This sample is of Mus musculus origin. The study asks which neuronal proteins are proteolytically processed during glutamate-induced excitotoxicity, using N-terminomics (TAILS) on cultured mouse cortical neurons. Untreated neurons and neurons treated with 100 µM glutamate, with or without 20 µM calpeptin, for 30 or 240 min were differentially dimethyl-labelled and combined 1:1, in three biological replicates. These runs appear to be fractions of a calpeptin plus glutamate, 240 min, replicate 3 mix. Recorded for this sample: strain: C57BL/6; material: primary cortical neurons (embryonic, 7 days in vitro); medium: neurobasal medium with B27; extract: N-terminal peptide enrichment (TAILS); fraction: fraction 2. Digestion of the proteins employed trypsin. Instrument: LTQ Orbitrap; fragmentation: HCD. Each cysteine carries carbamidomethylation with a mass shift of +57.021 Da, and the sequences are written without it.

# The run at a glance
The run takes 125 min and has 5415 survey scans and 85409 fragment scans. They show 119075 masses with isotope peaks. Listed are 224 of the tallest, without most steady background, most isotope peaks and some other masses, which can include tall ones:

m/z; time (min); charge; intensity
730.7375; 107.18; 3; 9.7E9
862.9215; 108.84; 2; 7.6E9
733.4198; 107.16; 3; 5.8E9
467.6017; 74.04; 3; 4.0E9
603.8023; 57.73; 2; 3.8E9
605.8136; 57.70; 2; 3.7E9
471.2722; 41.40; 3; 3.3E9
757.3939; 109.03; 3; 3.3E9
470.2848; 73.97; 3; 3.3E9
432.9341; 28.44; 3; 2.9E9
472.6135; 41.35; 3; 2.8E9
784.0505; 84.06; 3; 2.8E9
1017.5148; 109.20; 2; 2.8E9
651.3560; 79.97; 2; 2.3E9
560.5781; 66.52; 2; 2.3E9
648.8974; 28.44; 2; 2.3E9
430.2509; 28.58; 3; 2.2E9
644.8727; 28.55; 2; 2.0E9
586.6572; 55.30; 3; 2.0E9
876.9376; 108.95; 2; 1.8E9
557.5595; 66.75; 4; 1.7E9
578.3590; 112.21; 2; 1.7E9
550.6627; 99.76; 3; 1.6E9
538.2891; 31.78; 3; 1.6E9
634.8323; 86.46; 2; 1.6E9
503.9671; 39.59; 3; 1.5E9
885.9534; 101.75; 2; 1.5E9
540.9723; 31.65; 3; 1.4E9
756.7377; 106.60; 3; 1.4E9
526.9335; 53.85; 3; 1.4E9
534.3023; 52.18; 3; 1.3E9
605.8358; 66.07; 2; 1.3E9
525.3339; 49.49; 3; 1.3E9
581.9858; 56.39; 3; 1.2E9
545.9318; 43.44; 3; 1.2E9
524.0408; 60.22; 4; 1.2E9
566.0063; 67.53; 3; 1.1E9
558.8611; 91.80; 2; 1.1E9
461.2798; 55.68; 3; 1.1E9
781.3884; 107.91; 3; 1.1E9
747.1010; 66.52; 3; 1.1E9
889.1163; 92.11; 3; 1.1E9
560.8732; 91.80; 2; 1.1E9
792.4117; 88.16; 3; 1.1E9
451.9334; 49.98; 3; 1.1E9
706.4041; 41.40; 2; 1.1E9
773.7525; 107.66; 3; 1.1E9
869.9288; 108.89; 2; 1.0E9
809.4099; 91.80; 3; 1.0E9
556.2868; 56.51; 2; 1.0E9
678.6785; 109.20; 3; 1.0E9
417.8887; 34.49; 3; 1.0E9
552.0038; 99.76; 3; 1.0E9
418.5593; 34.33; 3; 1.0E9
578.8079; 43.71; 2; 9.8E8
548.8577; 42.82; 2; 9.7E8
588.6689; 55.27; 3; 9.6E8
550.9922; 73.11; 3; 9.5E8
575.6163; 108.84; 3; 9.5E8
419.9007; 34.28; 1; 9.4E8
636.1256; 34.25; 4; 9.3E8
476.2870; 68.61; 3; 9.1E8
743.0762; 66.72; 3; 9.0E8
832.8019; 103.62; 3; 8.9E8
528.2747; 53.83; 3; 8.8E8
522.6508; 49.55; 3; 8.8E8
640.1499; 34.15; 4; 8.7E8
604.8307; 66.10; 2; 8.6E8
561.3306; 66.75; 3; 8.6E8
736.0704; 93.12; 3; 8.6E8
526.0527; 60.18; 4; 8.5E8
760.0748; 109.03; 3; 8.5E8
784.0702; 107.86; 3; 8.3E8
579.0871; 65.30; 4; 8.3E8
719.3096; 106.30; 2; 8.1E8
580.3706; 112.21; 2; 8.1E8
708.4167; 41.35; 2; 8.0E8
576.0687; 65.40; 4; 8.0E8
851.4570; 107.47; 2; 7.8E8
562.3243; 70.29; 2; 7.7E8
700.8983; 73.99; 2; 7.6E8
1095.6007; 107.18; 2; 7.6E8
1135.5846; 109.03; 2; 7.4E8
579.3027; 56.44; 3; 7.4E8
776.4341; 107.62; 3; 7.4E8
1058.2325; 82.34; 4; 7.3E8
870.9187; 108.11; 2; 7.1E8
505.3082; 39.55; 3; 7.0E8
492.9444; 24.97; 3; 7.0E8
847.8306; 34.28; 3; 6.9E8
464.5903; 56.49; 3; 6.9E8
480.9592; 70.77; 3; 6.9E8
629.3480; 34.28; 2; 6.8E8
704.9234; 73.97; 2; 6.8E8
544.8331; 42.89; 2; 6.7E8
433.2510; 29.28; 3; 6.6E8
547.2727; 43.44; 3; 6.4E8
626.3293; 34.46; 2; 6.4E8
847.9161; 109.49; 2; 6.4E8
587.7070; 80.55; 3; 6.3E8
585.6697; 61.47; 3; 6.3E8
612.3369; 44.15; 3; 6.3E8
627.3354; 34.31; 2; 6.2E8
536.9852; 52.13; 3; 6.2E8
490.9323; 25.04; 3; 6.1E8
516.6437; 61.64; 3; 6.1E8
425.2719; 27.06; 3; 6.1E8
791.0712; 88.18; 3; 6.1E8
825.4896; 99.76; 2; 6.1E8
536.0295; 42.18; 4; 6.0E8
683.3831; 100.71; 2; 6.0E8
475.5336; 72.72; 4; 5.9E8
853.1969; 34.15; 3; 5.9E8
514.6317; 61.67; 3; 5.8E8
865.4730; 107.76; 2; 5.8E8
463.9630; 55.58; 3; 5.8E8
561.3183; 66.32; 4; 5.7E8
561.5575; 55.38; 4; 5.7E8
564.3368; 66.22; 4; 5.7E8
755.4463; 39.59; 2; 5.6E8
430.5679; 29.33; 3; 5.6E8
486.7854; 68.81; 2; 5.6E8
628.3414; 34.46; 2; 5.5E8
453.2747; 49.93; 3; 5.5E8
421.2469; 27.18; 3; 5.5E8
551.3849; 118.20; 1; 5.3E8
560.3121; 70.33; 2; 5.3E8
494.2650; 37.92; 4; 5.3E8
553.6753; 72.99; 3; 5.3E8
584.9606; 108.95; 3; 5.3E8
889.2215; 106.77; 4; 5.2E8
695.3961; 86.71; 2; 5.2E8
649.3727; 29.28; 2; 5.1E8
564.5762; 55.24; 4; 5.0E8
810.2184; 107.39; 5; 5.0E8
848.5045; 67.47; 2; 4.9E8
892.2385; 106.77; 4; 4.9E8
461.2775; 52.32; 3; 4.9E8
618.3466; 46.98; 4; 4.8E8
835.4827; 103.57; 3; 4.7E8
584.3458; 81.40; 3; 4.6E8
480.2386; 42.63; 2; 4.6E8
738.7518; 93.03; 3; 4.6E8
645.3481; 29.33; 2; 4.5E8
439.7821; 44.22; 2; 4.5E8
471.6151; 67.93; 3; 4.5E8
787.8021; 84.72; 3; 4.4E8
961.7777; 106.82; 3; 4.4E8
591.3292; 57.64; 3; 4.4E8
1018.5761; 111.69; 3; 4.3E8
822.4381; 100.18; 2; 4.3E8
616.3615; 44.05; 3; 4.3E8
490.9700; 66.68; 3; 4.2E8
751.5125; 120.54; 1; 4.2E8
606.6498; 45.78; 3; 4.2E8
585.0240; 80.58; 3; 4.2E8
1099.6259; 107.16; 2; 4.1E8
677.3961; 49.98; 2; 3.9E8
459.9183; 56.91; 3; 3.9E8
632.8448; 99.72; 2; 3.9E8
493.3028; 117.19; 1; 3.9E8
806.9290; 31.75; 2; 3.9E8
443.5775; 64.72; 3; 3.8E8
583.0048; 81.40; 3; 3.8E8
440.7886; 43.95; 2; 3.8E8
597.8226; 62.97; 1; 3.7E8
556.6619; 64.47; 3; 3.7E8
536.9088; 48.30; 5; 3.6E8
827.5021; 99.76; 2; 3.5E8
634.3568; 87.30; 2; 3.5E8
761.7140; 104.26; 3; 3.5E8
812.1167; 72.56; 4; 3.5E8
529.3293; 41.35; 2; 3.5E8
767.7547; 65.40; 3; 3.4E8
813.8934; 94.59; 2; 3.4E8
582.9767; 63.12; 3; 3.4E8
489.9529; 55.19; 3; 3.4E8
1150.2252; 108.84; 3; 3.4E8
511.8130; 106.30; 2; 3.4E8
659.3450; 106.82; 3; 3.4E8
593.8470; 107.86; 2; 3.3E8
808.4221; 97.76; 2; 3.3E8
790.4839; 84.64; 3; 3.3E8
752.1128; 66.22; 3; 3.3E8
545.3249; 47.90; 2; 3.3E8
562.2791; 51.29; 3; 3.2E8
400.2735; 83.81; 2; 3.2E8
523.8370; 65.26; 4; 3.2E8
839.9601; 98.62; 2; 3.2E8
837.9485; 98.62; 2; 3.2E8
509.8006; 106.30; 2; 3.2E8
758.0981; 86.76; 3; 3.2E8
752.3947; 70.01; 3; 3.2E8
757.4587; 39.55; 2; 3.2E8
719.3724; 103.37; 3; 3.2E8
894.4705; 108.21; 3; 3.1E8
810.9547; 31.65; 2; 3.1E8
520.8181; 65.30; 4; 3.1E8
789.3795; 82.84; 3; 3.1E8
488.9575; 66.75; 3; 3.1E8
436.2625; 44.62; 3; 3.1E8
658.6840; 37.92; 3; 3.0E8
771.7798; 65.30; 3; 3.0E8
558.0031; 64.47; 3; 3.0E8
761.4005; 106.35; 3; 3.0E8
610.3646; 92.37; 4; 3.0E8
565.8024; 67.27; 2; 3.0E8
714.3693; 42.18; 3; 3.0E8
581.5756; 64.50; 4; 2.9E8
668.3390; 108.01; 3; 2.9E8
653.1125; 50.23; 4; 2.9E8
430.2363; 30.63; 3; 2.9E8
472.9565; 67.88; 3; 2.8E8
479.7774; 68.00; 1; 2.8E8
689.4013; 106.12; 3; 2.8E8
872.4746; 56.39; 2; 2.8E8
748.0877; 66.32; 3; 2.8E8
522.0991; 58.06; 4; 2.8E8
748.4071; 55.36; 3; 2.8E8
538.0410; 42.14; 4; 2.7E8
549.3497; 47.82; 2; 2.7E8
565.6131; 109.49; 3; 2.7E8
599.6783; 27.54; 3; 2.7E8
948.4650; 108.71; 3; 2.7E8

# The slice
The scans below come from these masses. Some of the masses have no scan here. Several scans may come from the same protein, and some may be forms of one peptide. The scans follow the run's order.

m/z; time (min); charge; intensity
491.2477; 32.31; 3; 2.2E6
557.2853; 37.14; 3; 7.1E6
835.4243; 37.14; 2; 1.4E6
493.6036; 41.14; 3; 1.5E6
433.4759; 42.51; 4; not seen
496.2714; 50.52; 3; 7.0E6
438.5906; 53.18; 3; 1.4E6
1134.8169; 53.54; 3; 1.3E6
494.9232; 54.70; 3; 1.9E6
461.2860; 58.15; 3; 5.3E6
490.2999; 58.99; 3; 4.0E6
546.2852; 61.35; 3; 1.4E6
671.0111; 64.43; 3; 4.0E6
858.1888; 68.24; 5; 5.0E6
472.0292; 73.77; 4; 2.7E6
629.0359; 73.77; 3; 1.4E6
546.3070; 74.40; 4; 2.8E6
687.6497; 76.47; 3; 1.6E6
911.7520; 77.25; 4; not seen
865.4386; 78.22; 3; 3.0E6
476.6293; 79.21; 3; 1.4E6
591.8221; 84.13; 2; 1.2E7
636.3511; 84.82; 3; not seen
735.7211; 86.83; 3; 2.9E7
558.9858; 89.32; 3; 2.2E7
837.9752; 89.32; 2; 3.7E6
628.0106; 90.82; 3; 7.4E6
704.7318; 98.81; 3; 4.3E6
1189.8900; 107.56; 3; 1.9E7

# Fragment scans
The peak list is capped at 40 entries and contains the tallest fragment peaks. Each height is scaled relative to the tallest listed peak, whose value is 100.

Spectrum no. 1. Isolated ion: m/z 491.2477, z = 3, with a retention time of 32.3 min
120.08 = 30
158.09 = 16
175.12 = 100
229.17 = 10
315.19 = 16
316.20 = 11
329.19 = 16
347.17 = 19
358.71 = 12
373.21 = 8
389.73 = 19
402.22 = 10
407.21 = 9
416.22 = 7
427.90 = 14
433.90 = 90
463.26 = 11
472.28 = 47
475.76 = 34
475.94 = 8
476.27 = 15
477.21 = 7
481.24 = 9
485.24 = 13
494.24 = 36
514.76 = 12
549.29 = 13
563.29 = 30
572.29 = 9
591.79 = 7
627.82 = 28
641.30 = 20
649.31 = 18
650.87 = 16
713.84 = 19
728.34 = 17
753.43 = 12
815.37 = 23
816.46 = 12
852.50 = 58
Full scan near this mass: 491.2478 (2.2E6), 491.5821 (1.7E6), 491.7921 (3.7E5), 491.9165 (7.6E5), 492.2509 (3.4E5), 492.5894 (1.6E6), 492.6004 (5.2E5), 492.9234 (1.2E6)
Fragment annotation: 120.08: F immonium; 158.09: y1-NH3+; 175.12: y1+; 329.19: b6++; 347.17: y3+; 407.21: b8-H2O++; 416.22: b8++; 433.90: y11+++; 477.21: y4-NH3+; 481.24: b9-NH3++; 485.24: p-H2O+++; 494.24: y4+; 514.76: y9++; 563.29: b10++; 591.79: b11++; 641.30: y5+; 649.31: b12++; 728.34: y6+; 815.37: y7+
Suggested sequence: GDSR(+28.03)GK(+28.03)SSFFGDR
ID confidence: 85%
From: ATP-dependent RNA helicase DDX3X (Ddx3x, Q62167)

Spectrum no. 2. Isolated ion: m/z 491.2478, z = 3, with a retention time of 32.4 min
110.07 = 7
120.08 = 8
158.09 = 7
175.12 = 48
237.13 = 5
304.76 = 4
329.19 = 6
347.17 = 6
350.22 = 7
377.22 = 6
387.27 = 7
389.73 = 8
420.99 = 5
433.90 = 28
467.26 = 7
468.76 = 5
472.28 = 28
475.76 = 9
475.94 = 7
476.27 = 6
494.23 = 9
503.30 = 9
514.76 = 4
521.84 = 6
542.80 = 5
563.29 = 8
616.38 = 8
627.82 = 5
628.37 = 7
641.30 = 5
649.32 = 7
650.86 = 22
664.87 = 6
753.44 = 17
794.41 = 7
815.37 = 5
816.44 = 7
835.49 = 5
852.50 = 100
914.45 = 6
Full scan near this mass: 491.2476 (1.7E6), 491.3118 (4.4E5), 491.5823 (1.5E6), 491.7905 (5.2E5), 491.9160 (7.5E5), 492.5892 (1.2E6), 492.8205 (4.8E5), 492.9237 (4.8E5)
The same precursor as scan 1 and at about the same time. The peaks in common include scan 1's b10++, y1+, y3+, y4+, y5+, y7+, y9++ and y11+++.
Fragment annotation: 120.08: F immonium; 158.09: y1-NH3+; 175.12: y1+; 329.19: b6++; 347.17: y3+; 433.90: y11+++; 494.23: y4+; 514.76: y9++; 563.29: b10++; 641.30: y5+; 815.37: y7+
Suggested sequence: GDSR(+28.03)GK(+28.03)SSFFGDR
ID confidence: 85%
From: ATP-dependent RNA helicase DDX3X (Ddx3x, Q62167)

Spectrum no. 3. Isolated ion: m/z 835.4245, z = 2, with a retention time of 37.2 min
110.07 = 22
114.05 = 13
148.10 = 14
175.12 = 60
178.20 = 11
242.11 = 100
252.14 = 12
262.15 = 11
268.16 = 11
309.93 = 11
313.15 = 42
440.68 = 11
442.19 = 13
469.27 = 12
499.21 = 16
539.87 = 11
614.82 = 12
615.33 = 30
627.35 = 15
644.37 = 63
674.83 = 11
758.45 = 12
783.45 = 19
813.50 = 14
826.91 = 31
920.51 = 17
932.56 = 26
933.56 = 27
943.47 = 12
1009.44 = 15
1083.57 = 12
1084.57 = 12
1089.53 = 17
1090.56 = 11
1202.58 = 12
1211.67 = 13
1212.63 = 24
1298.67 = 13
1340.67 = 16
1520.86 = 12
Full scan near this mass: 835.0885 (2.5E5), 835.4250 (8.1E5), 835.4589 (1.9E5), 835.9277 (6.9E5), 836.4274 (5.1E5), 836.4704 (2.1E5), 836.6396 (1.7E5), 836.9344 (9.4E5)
Fragment annotation: 110.07: H immonium; 114.05: b1+; 175.12: y1+; 242.11: b2+; 262.15: y2+; 313.15: b3+; 442.19: b4+; 469.27: y8++; 499.21: b5+; 614.82: y11++; 627.35: y6-NH3+; 644.37: y6+; 783.45: y7-NH3+; 826.91: p-NH3++; 920.51: y8-NH3+; 1009.44: b9-NH3+; 1083.57: y9-NH3+; 1084.57: y9-NH3+ M+1; 1340.67: y12-NH3+
Suggested sequence: (+42.01)-AQAEGAYHRPLATSR
ID confidence: 99%
From: Vesicle transport protein USE1 (Use1, Q9CQ56)

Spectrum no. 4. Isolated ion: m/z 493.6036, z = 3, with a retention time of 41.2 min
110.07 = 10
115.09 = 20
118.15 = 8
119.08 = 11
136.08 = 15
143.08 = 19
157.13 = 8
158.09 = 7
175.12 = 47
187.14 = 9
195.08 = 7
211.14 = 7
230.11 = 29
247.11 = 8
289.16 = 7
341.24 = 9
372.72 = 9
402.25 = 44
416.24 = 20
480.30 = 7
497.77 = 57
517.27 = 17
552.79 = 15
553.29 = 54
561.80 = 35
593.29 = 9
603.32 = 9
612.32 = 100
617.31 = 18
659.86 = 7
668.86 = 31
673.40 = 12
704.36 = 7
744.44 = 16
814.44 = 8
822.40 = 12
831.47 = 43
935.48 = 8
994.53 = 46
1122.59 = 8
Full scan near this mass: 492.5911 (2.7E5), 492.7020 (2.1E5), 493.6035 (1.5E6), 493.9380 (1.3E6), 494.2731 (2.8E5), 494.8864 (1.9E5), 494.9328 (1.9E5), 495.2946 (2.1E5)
Fragment annotation: 115.09: a2+; 136.08: Y immonium; 143.08: b2+; 158.09: y1-NH3+; 175.12: y1+; 230.11: int TQ; 289.16: y2+; 372.72: y6++; 402.25: y3+; 416.24: y7++; 497.77: y8++; 517.27: y4+; 552.79: y9-H2O++; 553.29: y9-NH3++; 561.80: y9++; 603.32: y10-H2O++; 612.32: y10++; 659.86: y11-H2O++; 668.86: y11++; 673.40: y5+; 744.44: y6+; 814.44: y7-NH3+; 831.47: y7+; 994.53: y8+; 1122.59: y9+
Suggested sequence: AALTQYSAK(+28.03)DINR
ID confidence: 90%
From: SRC kinase signaling inhibitor 1 (Srcin1, Q9QWI6)

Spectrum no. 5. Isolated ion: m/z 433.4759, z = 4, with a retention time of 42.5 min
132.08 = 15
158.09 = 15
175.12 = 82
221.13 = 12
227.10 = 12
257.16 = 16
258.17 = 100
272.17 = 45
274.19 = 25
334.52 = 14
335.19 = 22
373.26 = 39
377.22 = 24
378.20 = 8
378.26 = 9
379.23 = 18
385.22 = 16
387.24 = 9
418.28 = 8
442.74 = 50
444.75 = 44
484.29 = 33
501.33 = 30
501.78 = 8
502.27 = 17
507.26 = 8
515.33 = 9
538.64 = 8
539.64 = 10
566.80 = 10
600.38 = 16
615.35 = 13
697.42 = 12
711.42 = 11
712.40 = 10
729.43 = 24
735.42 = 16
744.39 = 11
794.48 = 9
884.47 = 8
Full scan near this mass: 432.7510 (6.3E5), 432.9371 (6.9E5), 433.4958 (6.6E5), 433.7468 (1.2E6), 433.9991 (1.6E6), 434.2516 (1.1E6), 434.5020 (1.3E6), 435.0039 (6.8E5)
Fragment annotation: 132.08: a1+; 158.09: y1-NH3+; 175.12: y1+; 258.17: y4++; 418.28: y3+; 515.33: y4+; 615.35: b5+; 744.39: b6+
Suggested sequence: (+28.03)-MK(+28.03)GLEEPEMDPK(+28.03)SR
ID confidence: 40%
From: Heterogeneous nuclear ribonucleoprotein U-like protein 2 (Hnrnpul2, Q00PI9), if the peptide is right

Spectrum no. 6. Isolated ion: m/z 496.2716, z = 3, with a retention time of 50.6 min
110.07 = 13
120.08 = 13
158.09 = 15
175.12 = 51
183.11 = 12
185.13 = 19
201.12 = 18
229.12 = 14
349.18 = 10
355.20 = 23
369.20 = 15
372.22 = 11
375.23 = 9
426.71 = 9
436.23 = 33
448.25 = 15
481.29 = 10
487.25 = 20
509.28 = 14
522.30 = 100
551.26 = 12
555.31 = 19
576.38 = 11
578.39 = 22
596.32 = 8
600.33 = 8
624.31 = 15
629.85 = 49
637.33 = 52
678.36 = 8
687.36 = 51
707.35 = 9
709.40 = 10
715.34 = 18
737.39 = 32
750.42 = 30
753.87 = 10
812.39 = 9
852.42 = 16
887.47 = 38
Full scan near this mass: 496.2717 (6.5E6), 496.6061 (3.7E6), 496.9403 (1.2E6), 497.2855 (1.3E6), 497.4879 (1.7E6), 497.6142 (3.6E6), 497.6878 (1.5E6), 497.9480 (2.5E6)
Fragment annotation: 110.07: H immonium; 120.08: F immonium; 158.09: y1-NH3+; 175.12: y1+; 201.12: a2+; 229.12: b2+; 369.20: b6++; 372.22: int SQK(+28.03); 375.23: y3+; 487.25: int DSQK(+28.03); 509.28: int SQK(+28.03)H; 522.30: y4+; 600.33: b5+; 629.85: y10++; 637.33: y5+; 678.36: y11-H2O++; 687.36: y11++; 709.40: a6+; 737.39: b6+; 750.42: y6+; 887.47: y7+
Suggested sequence: LDSQK(+28.03)HIDFSLR
ID confidence: 85%
From: Small ribosomal subunit protein uS4 (Rps9, Q6ZWN5)

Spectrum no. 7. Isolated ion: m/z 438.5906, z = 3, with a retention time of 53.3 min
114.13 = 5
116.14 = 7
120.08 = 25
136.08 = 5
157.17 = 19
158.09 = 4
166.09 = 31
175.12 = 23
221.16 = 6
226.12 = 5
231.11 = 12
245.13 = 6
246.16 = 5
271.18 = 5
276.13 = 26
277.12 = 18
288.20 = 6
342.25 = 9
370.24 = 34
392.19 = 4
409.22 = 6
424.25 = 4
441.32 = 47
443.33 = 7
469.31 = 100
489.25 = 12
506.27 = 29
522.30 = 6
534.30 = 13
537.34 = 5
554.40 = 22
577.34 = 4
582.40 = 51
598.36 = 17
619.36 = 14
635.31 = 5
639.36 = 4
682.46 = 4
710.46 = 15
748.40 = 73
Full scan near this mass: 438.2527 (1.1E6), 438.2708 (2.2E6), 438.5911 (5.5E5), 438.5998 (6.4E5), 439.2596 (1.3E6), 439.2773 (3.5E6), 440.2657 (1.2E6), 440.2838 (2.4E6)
Fragment annotation: 136.08: Y immonium; 158.09: y1-NH3+; 175.12: y1+; 246.16: y2+; 271.18: b2+; 342.25: a3+; 370.24: b3+; 392.19: y3-NH3+; 409.22: y3+; 522.30: y4+; 598.36: b5+; 619.36: y5+
Suggested sequence: K(+28.03)NVIDPPIYAR
ID confidence: 85%
From: EGF-like repeat and discoidin I-like domain-containing protein 3 (Edil3, O35474)

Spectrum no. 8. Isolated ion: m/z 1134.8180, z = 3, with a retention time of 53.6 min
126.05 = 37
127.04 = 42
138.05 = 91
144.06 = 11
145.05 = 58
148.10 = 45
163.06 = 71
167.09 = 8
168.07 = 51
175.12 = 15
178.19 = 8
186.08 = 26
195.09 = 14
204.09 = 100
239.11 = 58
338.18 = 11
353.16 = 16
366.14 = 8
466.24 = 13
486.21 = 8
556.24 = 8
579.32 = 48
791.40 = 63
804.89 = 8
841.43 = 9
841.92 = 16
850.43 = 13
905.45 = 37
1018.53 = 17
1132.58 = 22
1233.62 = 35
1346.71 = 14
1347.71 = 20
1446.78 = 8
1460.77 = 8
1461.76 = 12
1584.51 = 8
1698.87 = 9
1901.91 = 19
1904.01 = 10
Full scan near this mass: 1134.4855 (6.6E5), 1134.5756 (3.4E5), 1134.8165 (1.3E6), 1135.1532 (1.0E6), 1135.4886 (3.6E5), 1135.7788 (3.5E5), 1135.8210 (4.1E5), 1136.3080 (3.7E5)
Fragment annotation: nothing assigned
Suggested sequence: no peptide assigned

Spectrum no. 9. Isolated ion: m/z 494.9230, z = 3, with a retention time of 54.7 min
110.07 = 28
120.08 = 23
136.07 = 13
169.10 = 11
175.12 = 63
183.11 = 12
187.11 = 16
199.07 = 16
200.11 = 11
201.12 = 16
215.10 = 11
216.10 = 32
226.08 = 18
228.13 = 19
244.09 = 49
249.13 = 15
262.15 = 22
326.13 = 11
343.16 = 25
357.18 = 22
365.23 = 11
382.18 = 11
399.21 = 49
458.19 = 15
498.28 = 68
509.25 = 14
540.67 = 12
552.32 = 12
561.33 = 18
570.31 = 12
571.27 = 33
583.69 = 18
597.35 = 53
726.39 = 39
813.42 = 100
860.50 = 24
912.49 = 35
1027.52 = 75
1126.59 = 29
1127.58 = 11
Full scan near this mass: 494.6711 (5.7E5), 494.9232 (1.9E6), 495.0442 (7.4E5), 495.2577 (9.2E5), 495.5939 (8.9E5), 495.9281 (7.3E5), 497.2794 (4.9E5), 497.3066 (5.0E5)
Fragment annotation: 110.07: H immonium; 169.10: int VS-H2O; 175.12: y1+; 187.11: int VS; 200.11: y3++; 215.10: int VD; 262.15: y2+; 357.18: b3+; 382.18: y3-NH3+; 399.21: y3+; 498.28: y4+; 571.27: b5+; 597.35: y5+; 726.39: y6+; 813.42: y7+; 912.49: y8+; 1027.52: y9+; 1126.59: y10+
Suggested sequence: VNE(+14.02)VDVSEVVHSR
ID confidence: 30%
From: MKIAA1232 protein (Dlg3, Q80TH1), if the peptide is right

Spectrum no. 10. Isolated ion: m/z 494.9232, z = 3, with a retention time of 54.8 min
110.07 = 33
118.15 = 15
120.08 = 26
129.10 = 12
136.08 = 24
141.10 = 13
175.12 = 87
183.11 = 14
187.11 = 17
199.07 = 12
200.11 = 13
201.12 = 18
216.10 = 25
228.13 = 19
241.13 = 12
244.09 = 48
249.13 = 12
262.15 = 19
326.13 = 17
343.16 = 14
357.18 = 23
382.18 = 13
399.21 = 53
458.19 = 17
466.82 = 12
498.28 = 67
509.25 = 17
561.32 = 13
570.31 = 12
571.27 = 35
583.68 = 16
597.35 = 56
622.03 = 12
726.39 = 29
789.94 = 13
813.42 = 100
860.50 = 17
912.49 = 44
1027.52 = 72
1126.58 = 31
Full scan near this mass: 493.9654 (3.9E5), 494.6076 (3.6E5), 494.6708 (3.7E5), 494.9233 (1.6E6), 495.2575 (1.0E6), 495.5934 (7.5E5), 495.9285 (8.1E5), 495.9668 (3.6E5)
Fragment annotation: 110.07: H immonium; 175.12: y1+; 187.11: int VS; 200.11: y3++; 241.13: y4-NH3++; 262.15: y2+; 357.18: b3+; 382.18: y3-NH3+; 399.21: y3+; 498.28: y4+; 571.27: b5+; 597.35: y5+; 726.39: y6+; 813.42: y7+; 912.49: y8+; 1027.52: y9+; 1126.58: y10+
Suggested sequence: VNE(+14.02)VDVSEVVHSR
ID confidence: 40%
From: MKIAA1232 protein (Dlg3, Q80TH1), if the peptide is right

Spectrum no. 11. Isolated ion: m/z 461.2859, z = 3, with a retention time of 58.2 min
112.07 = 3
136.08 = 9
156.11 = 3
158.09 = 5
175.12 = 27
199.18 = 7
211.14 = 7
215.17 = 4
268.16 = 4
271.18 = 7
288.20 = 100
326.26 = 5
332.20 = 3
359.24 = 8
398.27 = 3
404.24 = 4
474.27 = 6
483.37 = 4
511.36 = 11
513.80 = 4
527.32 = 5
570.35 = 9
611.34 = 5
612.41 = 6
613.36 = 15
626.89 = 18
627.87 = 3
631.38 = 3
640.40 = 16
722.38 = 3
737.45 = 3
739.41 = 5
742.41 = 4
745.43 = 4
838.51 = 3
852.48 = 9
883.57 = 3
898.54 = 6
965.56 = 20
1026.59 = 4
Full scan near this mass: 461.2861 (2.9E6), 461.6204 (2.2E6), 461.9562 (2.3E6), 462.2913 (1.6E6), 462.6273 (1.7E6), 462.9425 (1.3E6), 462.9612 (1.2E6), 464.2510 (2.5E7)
Fragment annotation: 158.09: y1-NH3+; 175.12: y1+; 211.14: int PI; 215.17: a2+; 271.18: y2-NH3+; 288.20: y2+; 398.27: int IQK(+28.03); 511.36: int IIQK(+28.03); 513.80: y8++; 527.32: int IQK(+28.03)E; 570.35: y9++; 613.36: y5+; 626.89: y10++; 742.41: y6+; 898.54: y7+; 1026.59: y8+
Suggested sequence: (+28.03)-TIIQK(+28.03)EPIDLR
ID confidence: 90%
From: Neural cell adhesion molecule L1 (L1cam, Q6PGJ3)

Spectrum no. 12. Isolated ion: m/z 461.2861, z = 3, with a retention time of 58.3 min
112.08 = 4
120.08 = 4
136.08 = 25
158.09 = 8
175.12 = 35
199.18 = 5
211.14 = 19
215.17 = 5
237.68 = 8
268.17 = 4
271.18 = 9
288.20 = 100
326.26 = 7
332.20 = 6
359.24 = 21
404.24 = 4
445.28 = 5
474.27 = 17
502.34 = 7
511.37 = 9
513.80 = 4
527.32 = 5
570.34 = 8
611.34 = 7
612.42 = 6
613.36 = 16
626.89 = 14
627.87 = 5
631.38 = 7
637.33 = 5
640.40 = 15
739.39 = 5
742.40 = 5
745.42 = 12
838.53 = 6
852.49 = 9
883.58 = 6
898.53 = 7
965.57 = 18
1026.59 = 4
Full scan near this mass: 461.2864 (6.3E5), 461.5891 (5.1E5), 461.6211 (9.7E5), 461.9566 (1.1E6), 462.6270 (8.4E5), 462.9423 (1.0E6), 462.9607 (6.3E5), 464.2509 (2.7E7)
Same precursor as scan 11 and at about the same time. Recurring here: scan 11's y2+, y5+, y6+, y7+, y8+, y8++, y9++ and y10++.
Fragment annotation: 158.09: y1-NH3+; 175.12: y1+; 211.14: int PI; 215.17: a2+; 271.18: y2-NH3+; 288.20: y2+; 513.80: y8++; 527.32: int IQK(+28.03)E; 570.34: y9++; 613.36: y5+; 626.89: y10++; 742.40: y6+; 898.53: y7+; 1026.59: y8+
Suggested sequence: (+28.03)-TIIQK(+28.03)EPIDLR
ID confidence: 90%
From: Neural cell adhesion molecule L1 (L1cam, Q6PGJ3)

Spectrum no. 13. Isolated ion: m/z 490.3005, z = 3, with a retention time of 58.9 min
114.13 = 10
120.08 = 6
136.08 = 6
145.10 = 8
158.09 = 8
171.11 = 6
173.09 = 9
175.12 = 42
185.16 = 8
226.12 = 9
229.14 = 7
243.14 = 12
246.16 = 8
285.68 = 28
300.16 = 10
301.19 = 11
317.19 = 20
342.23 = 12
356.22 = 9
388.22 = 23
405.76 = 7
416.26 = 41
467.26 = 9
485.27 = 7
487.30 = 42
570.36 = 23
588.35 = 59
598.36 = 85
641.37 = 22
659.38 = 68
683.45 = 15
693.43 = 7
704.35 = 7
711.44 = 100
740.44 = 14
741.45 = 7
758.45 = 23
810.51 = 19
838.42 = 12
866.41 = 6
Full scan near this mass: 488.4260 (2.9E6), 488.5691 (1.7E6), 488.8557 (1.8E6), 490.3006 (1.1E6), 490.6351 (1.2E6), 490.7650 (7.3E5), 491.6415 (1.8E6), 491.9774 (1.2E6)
Fragment annotation: 145.10: int AT-CO; 158.09: y1-NH3+; 171.11: int VA; 173.09: int AT; 175.12: y1+; 243.14: b5++; 246.16: y2+; 300.16: y3-NH3+; 301.19: b3+; 317.19: y3+; 356.22: b7++; 388.22: b4+; 405.76: b8++; 416.26: y4+; 467.26: b5-H2O+; 485.27: b5+; 487.30: y5+; 570.36: a6+; 588.35: y6+; 598.36: b6+; 641.37: y7-H2O+; 659.38: y7+; 683.45: a7+; 693.43: b7-H2O+; 711.44: b7+; 740.44: y8-H2O+; 758.45: y8+; 810.51: b8+
Suggested sequence: SGK(+28.03)SPILVATAVAAR
ID confidence: 75%
From: ATP-dependent RNA helicase DDX3X (Ddx3x, Q62167) (or a close relative), if the peptide is right

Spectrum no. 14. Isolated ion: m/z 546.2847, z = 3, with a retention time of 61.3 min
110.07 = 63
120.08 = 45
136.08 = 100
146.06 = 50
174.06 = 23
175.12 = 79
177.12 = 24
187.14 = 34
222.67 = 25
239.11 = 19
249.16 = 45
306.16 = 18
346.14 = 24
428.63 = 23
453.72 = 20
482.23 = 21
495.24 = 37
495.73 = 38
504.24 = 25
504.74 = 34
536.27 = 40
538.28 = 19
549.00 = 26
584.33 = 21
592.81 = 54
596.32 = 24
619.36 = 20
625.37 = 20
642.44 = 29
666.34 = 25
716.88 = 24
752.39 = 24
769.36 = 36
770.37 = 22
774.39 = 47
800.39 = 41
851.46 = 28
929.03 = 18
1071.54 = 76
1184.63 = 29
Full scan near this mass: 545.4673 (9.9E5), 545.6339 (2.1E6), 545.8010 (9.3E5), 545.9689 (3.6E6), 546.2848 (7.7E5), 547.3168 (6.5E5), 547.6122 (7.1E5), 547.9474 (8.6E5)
Fragment annotation: 120.08: F immonium; 136.08: Y immonium; 175.12: y1+; 177.12: a2+; 306.16: b3+; 536.27: y8++; 592.81: y9++; 666.34: y10++; 716.88: y11++; 752.39: y5+; 774.39: y12++; 851.46: y6+; 1071.54: y8+; 1184.63: y9+
Suggested sequence: (+32.06)-GDTFIGYVCK(+32.06)CPR
ID confidence: 90%
From: EGF-like repeat and discoidin I-like domain-containing protein 3 (Edil3, O35474)

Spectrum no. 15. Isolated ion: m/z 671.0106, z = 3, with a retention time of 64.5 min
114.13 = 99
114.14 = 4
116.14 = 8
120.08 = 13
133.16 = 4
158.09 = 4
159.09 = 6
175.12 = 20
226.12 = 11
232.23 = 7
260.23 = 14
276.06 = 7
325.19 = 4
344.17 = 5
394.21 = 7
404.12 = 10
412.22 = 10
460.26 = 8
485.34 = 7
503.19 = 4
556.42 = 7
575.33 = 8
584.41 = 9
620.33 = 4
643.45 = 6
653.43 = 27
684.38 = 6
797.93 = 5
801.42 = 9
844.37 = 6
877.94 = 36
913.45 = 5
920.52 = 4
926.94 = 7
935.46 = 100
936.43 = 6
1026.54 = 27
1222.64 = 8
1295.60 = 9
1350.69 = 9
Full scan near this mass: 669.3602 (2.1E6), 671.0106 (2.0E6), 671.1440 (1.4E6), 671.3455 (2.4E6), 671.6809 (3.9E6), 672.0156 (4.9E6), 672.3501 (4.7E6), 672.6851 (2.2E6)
Fragment annotation: 114.13: a1+; 158.09: y1-NH3+; 159.09: W immonium; 175.12: y1+; 226.12: int PQ; 276.06: int DC; 344.17: y2-NH3+; 404.12: int DCQ; 503.19: int DCQV; 575.33: y4+; 620.33: y10++; 797.93: y13++; 801.42: y6+; 877.94: y14++; 926.94: y15-NH3++; 935.46: y15++; 1026.54: y8+; 1222.64: y10-NH3+; 1350.69: y11-NH3+
Suggested sequence: (+28.03)-LDCQVQGRPQPEITWR
ID confidence: 90%
From: Neural cell adhesion molecule L1 (L1cam, Q6PGJ3)

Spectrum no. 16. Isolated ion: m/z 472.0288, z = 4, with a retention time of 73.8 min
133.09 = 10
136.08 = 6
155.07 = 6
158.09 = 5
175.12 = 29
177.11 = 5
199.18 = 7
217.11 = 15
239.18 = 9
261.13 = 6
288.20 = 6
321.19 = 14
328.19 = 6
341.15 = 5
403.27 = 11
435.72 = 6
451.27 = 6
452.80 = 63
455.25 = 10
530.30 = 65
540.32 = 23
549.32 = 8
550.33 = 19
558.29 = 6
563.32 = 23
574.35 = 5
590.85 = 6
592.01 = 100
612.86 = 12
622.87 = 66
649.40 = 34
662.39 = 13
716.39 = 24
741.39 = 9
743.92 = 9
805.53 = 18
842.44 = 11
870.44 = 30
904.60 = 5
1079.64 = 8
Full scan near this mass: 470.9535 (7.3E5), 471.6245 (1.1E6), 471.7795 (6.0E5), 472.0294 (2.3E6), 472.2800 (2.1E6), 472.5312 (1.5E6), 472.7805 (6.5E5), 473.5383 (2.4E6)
Fragment annotation: 136.08: Y immonium; 158.09: y1-NH3+; 175.12: y1+; 288.20: y2+; 321.19: b5++; 341.15: int PNE; 403.27: y6++; 451.27: y3+; 452.80: y7++; 550.33: y4+; 574.35: y9++; 622.87: y10++; 649.40: y5+; 805.53: y6+; 904.60: y7+
Suggested sequence: (+28.03)-PPK(+28.03)FDPNEVK(+28.03)VVYLR
ID confidence: 90%
From: Large ribosomal subunit protein uL11 (Rpl12, P35979)

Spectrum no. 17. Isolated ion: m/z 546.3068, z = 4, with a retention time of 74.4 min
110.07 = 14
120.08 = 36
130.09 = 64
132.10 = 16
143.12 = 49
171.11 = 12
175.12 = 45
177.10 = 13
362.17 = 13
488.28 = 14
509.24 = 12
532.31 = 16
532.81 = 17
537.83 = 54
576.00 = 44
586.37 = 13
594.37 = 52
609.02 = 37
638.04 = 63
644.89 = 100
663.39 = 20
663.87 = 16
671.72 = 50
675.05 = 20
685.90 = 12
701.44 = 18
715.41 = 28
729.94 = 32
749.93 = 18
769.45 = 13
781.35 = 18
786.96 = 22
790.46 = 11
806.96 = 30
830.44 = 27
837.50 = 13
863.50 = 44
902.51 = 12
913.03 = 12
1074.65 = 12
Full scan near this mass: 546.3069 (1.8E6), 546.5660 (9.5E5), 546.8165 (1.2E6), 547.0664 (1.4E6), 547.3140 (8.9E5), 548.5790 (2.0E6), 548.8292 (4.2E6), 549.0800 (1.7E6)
Fragment annotation: 120.08: F immonium; 130.09: a1+; 143.12: int GL-CO; 171.11: int GL; 175.12: y1+; 362.17: b3+; 509.24: b4+; 537.83: y9++; 594.37: y10++; 644.89: y11++; 701.44: y12++; 729.94: y13++; 781.35: b7+; 786.96: y14++; 790.46: y6+; 837.50: y15++; 902.51: y16-NH3++; 1074.65: y9+
Suggested sequence: (+28.03)-EGFFTNGLTLGAK(+28.03)K(+28.03)CSVIR
ID confidence: 90%
From: Profilin-2 (Pfn2, Q9JJV2)

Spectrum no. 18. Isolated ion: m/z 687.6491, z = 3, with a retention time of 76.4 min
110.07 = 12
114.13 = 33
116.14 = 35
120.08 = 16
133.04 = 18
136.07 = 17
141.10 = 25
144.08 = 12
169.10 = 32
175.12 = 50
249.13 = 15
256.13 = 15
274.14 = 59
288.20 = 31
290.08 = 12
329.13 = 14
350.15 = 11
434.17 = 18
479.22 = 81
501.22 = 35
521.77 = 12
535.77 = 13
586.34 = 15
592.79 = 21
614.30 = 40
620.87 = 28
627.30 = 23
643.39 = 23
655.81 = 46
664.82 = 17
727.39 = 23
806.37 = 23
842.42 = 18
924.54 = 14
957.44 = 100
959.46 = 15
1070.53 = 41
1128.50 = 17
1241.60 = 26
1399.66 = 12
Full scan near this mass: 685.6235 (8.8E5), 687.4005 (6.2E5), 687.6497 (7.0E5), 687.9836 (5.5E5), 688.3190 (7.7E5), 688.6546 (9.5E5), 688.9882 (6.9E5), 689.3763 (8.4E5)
Fragment annotation: nothing assigned
Suggested sequence: no confident match

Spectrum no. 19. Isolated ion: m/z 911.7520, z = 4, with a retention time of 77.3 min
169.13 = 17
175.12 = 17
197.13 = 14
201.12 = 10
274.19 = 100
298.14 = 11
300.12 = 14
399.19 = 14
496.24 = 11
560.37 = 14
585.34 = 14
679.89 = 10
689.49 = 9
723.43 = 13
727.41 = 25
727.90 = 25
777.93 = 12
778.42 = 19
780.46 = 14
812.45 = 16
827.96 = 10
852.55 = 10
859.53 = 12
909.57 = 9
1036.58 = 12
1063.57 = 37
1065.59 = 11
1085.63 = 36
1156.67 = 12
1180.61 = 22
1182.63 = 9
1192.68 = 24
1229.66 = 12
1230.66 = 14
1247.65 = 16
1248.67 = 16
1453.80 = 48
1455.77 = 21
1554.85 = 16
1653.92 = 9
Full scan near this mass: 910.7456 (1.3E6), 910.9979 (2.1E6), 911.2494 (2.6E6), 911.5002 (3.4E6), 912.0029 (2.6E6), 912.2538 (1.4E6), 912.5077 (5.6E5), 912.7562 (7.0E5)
Fragment annotation: 169.13: int PV-CO; 175.12: y1+; 197.13: int PV; 201.12: int TV; 274.19: y2+; 298.14: int PEA; 399.19: int TPEA; 585.34: y5+; 727.41: y13++; 777.93: y14++; 859.53: y7+; 1036.58: b20-H2O++; 1085.63: y9+; 1156.67: y10+; 1453.80: y13+; 1554.85: y14+; 1653.92: y15+
Suggested sequence: (+32.06)-VTAINK(+32.06)YGPGEPSPVSETVVTPEAAPEK(+32.06)NPVDVR
ID confidence: 40%
From: Neural cell adhesion molecule L1 (L1cam, Q6PGJ3), if the peptide is right

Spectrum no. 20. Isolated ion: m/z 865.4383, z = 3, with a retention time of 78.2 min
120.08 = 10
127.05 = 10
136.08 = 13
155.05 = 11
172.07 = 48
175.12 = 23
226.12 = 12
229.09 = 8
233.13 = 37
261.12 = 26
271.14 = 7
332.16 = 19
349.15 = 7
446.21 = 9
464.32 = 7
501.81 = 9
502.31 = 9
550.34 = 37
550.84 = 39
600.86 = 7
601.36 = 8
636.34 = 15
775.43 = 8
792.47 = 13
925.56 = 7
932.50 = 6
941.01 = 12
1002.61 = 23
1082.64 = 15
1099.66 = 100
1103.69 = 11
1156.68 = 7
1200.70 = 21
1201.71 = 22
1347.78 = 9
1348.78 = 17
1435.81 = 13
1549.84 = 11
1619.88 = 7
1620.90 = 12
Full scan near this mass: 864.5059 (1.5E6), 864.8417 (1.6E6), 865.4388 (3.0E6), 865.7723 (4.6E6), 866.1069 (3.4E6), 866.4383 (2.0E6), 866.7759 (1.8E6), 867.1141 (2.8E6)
Fragment annotation: 120.08: F immonium; 136.08: Y immonium; 155.05: b2-NH3+; 172.07: b2+; 175.12: y1+; 229.09: int NN; 233.13: int PY-CO; 261.12: int PY; 271.14: b3+; 332.16: int PYA; 349.15: int YAN; 446.21: int PYAN; 464.32: int PPIK(+28.03); 501.81: y8++; 502.31: y8++ M+1; 550.34: y9++; 550.84: y9++ M+1; 600.86: y10++; 601.36: y10++ M+1; 636.34: y5+; 792.47: y6+; 1002.61: y8+; 1082.64: y9-NH3+; 1099.66: y9+; 1200.70: y10+; 1201.71: y10+ M+1; 1347.78: y11+; 1619.88: y14+; 1620.90: y14+ M+1
Suggested sequence: GNVDNNTPYANSFTPPIK(+28.03)AQYVR
ID confidence: 40%
From: EGF-like repeat and discoidin I-like domain-containing protein 3 (Edil3, O35474), if the peptide is right

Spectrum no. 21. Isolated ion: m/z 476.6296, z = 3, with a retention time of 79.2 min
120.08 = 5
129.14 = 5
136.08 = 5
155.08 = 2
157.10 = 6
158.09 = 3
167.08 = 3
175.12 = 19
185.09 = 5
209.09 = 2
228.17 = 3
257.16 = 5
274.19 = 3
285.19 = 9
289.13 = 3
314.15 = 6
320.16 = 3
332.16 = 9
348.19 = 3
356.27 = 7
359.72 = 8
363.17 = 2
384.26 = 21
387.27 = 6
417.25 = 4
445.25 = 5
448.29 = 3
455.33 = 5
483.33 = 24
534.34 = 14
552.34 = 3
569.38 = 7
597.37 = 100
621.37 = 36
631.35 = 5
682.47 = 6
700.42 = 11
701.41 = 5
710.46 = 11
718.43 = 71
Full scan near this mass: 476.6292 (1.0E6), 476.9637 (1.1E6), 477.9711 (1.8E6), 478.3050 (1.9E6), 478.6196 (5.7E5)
Fragment annotation: 120.08: F immonium; 129.14: a1+; 157.10: int PS-CO; 158.09: y1-NH3+; 167.08: int PS-H2O; 175.12: y1+; 185.09: int PS; 257.16: y2-NH3+; 274.19: y2+; 285.19: b2+; 314.15: int PSF-H2O; 332.16: int PSF; 348.19: int SFI; 356.27: a3+; 359.72: y6++; 384.26: b3+; 387.27: y3+; 445.25: int IPSF; 455.33: a4+; 483.33: b4+; 534.34: y4+; 597.37: b5+; 621.37: y5+; 700.42: y6-H2O+; 701.41: y6-NH3+; 710.46: b6+; 718.43: y6+
Suggested sequence: K(+28.03)QVVNIPSFIVR
ID confidence: 85%
From: Small ribosomal subunit protein uS4 (Rps9, Q6ZWN5)

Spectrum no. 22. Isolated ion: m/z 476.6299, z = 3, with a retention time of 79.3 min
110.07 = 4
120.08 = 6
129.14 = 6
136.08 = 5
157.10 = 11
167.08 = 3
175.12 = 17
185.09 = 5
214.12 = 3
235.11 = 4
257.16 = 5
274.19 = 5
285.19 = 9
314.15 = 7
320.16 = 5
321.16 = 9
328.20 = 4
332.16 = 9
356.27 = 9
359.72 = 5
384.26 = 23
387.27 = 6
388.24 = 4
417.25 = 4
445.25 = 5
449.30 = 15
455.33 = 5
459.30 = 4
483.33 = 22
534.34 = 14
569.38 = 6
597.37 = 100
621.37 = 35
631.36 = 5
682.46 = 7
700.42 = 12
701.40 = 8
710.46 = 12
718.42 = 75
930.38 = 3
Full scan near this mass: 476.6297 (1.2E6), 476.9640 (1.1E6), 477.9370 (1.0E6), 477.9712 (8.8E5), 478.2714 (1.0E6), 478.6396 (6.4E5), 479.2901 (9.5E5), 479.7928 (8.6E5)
The same precursor as scan 21 and at about the same time. Shared peaks include scan 21's b6+, y1+, y2+, y3+, y4+, y5+, y6+ and y6++.
Fragment annotation: 120.08: F immonium; 129.14: a1+; 157.10: int PS-CO; 167.08: int PS-H2O; 175.12: y1+; 185.09: int PS; 214.12: int VN; 235.11: int SF; 257.16: y2-NH3+; 274.19: y2+; 285.19: b2+; 314.15: int PSF-H2O; 332.16: int PSF; 356.27: a3+; 359.72: y6++; 384.26: b3+; 387.27: y3+; 445.25: int IPSF; 455.33: a4+; 483.33: b4+; 534.34: y4+; 597.37: b5+; 621.37: y5+; 682.46: a6+; 700.42: y6-H2O+; 701.40: y6-NH3+; 710.46: b6+; 718.42: y6+
Suggested sequence: K(+28.03)QVVNIPSFIVR
ID confidence: 85%
From: Small ribosomal subunit protein uS4 (Rps9, Q6ZWN5)

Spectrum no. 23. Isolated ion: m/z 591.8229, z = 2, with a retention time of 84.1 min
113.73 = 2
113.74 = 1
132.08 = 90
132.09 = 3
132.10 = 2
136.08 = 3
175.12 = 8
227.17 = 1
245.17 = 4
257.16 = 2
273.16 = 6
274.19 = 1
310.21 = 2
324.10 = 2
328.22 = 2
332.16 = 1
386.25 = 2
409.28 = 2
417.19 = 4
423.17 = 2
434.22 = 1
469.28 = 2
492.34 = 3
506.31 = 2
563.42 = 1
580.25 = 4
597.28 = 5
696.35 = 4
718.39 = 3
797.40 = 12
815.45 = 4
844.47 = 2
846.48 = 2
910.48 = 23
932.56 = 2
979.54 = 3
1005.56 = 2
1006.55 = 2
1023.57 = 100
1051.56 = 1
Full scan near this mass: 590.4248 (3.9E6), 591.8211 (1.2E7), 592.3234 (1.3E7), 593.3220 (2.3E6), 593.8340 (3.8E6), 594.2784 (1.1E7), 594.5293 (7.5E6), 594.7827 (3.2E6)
Fragment annotation: 132.08: a1+; 136.08: Y immonium; 175.12: y1+; 227.17: int LL; 245.17: a2+; 257.16: y2-NH3+; 273.16: b2+; 274.19: y2+; 310.21: int LLT-H2O; 324.10: int YC; 328.22: int LLT; 386.25: b3+; 417.19: y3-NH3+; 423.17: int VYC; 434.22: y3+; 469.28: b4-H2O+; 580.25: y4-NH3+; 597.28: y4+; 696.35: y5+; 797.40: y6+; 910.48: y7+; 1005.56: y8-H2O+; 1006.55: y8-NH3+; 1023.57: y8+
Suggested sequence: (+28.03)-MLLTVYCVR
ID confidence: 85%
Other contenders: (+28.03)-MLITVYCVR - 5%
The sequence fits with Ile and with Leu.
From: Protein DDI1 homolog 2 (Ddi2, A2ADY9) (or a close relative)

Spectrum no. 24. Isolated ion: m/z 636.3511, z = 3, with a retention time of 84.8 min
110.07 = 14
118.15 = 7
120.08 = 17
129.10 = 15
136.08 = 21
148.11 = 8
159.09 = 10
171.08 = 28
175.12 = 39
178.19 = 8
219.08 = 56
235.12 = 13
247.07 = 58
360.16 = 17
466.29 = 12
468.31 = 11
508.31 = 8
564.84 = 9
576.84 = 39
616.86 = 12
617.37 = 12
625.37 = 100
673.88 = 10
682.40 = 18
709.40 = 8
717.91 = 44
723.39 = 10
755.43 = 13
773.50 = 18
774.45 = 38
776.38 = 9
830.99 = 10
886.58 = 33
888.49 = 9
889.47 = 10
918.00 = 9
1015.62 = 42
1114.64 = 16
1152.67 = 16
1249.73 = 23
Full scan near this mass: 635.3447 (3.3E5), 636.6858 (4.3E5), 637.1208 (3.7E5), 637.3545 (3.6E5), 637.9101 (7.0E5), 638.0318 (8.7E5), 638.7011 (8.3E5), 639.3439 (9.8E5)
Fragment annotation: 110.07: H immonium; 175.12: y1+; 219.08: a2+; 235.12: int PH; 247.07: b2+; 360.16: b3+; 508.31: y8++; 576.84: y9++; 616.86: y10-NH3++; 625.37: y10++; 673.88: y11-NH3++; 682.40: y11++; 709.40: y12-NH3++; 717.91: y12++; 773.50: y6+; 774.45: y13++; 830.99: y14++; 886.58: y7+; 1015.62: y8+; 1152.67: y9+; 1249.73: y10+
Suggested sequence: DMLLANPHELSLLK(+28.03)ER
ID confidence: 85%
From: Protein DDI1 homolog 2 (Ddi2, A2ADY9)

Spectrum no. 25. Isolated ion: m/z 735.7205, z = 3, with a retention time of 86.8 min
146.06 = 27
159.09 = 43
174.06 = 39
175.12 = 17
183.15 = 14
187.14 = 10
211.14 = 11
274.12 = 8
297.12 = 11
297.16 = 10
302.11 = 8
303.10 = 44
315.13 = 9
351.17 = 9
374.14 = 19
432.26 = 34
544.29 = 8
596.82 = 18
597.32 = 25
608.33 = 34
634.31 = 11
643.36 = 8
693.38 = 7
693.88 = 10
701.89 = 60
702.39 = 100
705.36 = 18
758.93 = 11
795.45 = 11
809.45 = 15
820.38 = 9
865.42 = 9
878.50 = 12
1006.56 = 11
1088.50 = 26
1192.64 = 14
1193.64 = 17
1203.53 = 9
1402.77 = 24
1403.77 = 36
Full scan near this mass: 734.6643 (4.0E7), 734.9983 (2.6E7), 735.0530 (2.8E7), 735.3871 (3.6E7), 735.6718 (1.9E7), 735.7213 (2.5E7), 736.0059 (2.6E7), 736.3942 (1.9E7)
Fragment annotation: 159.09: W immonium; 175.12: y1+; 297.12: int EAN-H2O; 315.13: int EAN; 596.82: y10++; 597.32: y10++ M+1; 608.33: y6+; 693.38: y12-NH3++; 693.88: y12-NH3++ M+1; 701.89: y12++; 702.39: y12++ M+1; 795.45: int PIWQNK(+28.03); 878.50: y8+; 1006.56: y9+; 1192.64: y10+; 1193.64: y10+ M+1; 1402.77: y12+; 1403.77: y12+ M+1
Suggested sequence: (+28.03)-M(+15.99)EANVTIPIWQNK(+28.03)PHGAAR
ID confidence: 40%
From: Mitochondrial fission regulator 1-like (Mtfr1l, Q9CWE0), if the peptide is right

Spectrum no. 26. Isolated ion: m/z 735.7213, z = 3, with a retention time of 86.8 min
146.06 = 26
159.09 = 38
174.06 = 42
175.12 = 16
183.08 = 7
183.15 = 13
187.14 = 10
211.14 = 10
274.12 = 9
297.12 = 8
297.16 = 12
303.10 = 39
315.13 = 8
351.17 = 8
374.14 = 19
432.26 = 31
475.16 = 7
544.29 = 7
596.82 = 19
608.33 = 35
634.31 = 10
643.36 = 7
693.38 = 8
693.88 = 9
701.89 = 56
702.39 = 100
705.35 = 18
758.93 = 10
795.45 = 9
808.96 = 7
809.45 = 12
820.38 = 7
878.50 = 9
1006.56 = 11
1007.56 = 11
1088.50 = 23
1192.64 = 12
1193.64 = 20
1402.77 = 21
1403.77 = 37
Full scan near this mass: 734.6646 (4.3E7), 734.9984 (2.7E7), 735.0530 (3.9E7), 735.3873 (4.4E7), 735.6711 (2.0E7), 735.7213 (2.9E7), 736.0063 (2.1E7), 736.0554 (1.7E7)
Fragment annotation: 159.09: W immonium; 175.12: y1+; 297.12: int EAN-H2O; 315.13: int EAN; 596.82: y10++; 608.33: y6+; 693.38: y12-NH3++; 693.88: y12-NH3++ M+1; 701.89: y12++; 795.45: int PIWQNK(+28.03); 808.96: y14++; 809.45: y14++ M+1; 878.50: y8+; 1006.56: y9+; 1007.56: y9+ M+1; 1192.64: y10+; 1402.77: y12+
Suggested sequence: (+28.03)-M(+15.99)EANVTIPIWQNK(+28.03)PHGAAR
ID confidence: 40%
From: Mitochondrial fission regulator 1-like (Mtfr1l, Q9CWE0), if the peptide is right

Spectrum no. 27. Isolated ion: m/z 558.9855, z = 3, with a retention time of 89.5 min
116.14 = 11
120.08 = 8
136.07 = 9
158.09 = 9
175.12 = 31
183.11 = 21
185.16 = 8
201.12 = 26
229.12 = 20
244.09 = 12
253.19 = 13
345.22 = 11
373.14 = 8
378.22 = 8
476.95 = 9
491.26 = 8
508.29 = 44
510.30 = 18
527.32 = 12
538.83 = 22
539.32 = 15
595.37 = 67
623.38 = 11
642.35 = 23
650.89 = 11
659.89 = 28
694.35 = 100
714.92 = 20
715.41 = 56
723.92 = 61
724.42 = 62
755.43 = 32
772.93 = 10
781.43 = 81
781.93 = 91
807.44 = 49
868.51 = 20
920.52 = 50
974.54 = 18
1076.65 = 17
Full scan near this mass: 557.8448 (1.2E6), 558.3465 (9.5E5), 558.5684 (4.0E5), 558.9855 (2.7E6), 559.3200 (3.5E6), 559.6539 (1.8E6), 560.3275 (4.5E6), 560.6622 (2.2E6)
Fragment annotation: 136.07: Y immonium; 158.09: y1-NH3+; 175.12: y1+; 201.12: a2+; 229.12: b2+; 244.09: int DQ; 345.22: y3+; 373.14: int DQE; 378.22: b6++; 491.26: y4-NH3+; 508.29: y4+; 527.32: int QELK(+28.03); 538.83: y9++; 595.37: y10++; 650.89: y11-H2O++; 659.89: y11++; 694.35: y6+; 714.92: y12-H2O++; 715.41: y12-NH3++; 723.92: y12++; 724.42: y12++ M+1; 755.43: b6+; 772.93: y13-NH3++; 781.43: y13++; 781.93: y13++ M+1; 807.44: y7+; 868.51: b7+; 920.52: y8+; 1076.65: y9+
Suggested sequence: LDQELK(+28.03)LIGEYGLR
ID confidence: 90%
From: Small ribosomal subunit protein uS4 (Rps9, Q6ZWN5)

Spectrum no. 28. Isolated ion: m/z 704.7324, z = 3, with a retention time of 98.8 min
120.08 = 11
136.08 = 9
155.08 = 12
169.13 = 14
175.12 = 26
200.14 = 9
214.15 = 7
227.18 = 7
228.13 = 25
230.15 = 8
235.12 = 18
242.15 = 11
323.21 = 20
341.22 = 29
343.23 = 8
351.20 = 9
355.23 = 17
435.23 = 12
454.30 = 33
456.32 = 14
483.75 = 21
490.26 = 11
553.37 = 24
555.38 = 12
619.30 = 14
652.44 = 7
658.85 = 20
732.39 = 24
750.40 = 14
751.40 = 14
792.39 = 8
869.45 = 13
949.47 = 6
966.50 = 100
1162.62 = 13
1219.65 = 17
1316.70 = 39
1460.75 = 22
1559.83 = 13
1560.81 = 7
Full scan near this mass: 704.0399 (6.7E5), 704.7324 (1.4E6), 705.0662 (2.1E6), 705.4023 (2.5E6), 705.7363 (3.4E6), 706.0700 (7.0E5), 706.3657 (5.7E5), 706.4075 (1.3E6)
Fragment annotation: 155.08: int PG; 175.12: y1+; 200.14: a2+; 214.15: int QL-CO; 227.18: int LL; 228.13: b2+; 235.12: int PH; 242.15: int QL; 323.21: b3-H2O+; 341.22: b3+; 351.20: int PGPV; 355.23: int QLL; 435.23: y7++; 454.30: b4+; 483.75: y8++; 490.26: y4+; 553.37: b5+; 619.30: y5+; 652.44: b6+; 658.85: y12++; 732.39: y6+; 869.45: y7+; 949.47: y8-NH3+; 966.50: y8+; 1162.62: y10+; 1219.65: y11+; 1316.70: y12+; 1460.75: y14+; 1559.83: y15+
Suggested sequence: (+28.03)-AQLLVVGSPGPVPHLELSDR
ID confidence: 90%
From: Neural cell adhesion molecule L1 (L1cam, Q6PGJ3)

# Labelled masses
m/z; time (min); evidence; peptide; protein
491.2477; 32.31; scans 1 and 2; GDSR(+28.03)GK(+28.03)SSFFGDR; Ddx3x
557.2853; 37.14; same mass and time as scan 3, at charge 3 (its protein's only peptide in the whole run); (+42.01)-AQAEGAYHRPLATSR; Use1 (rests on one peptide)
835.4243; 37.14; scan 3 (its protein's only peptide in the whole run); (+42.01)-AQAEGAYHRPLATSR; Use1 (rests on one peptide)
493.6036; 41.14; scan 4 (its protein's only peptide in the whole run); AALTQYSAK(+28.03)DINR; Srcin1 (rests on one peptide)
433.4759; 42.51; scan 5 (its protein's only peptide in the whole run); (+28.03)-MK(+28.03)GLEEPEMDPK(+28.03)SR (only a guess); Hnrnpul2, if the peptide is right (rests on one peptide)
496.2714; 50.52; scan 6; LDSQK(+28.03)HIDFSLR; Rps9
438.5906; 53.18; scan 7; K(+28.03)NVIDPPIYAR; Edil3
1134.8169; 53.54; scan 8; no label; -
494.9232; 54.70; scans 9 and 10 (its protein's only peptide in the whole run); VNE(+14.02)VDVSEVVHSR (only a guess); Dlg3, if the peptide is right (rests on one peptide)
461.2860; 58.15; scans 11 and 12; (+28.03)-TIIQK(+28.03)EPIDLR; L1cam
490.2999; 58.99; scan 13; SGK(+28.03)SPILVATAVAAR (uncertain); Ddx3x (or a close relative), if the peptide is right
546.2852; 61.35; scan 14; (+32.06)-GDTFIGYVCK(+32.06)CPR; Edil3
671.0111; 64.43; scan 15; (+28.03)-LDCQVQGRPQPEITWR; L1cam
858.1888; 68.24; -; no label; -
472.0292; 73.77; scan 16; (+28.03)-PPK(+28.03)FDPNEVK(+28.03)VVYLR; Rpl12
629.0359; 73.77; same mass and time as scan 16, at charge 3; (+28.03)-PPK(+28.03)FDPNEVK(+28.03)VVYLR; Rpl12
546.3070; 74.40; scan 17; (+28.03)-EGFFTNGLTLGAK(+28.03)K(+28.03)CSVIR; Pfn2
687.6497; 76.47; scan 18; no label; -
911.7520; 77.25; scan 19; (+32.06)-VTAINK(+32.06)YGPGEPSPVSETVVTPEAAPEK(+32.06)NPVDVR (only a guess); L1cam, if the peptide is right
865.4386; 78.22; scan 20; GNVDNNTPYANSFTPPIK(+28.03)AQYVR (only a guess); Edil3, if the peptide is right
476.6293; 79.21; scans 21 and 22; K(+28.03)QVVNIPSFIVR; Rps9
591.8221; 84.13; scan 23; (+28.03)-MLLTVYCVR; Ddi2 (or a close relative)
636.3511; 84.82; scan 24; DMLLANPHELSLLK(+28.03)ER; Ddi2
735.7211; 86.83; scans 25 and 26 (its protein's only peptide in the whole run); (+28.03)-M(+15.99)EANVTIPIWQNK(+28.03)PHGAAR (only a guess); Mtfr1l, if the peptide is right (rests on one peptide)
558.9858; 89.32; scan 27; LDQELK(+28.03)LIGEYGLR; Rps9
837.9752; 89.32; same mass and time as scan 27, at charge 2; LDQELK(+28.03)LIGEYGLR; Rps9
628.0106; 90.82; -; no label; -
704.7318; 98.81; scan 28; (+28.03)-AQLLVVGSPGPVPHLELSDR; L1cam
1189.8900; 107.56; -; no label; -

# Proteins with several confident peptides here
- Scans 6, 21, 22 and 27: 3 peptides of Small ribosomal subunit protein uS4 (Rps9, Q6ZWN5). These scans cover residues 25-38 and 139-162 of its 194 residues.
- Scans 7 and 14: 2 peptides of EGF-like repeat and discoidin I-like domain-containing protein 3 (Edil3, O35474). These scans cover residues 97-109 and 444-454 of its 480 residues. Scan 20 may belong here too.
- Scans 11, 12, 15 and 28: 3 peptides of Neural cell adhesion molecule L1 (L1cam, Q6PGJ3). These scans cover residues 217-227, 351-366 and 603-622 of its 1259 residues. Scan 19 may belong here too.
- Scans 23 and 24: 2 peptides of Protein DDI1 homolog 2 (Ddi2, A2ADY9). These scans cover residues 1-9 and 140-155 of its 399 residues. 1 of the peptides could also come from a close relative.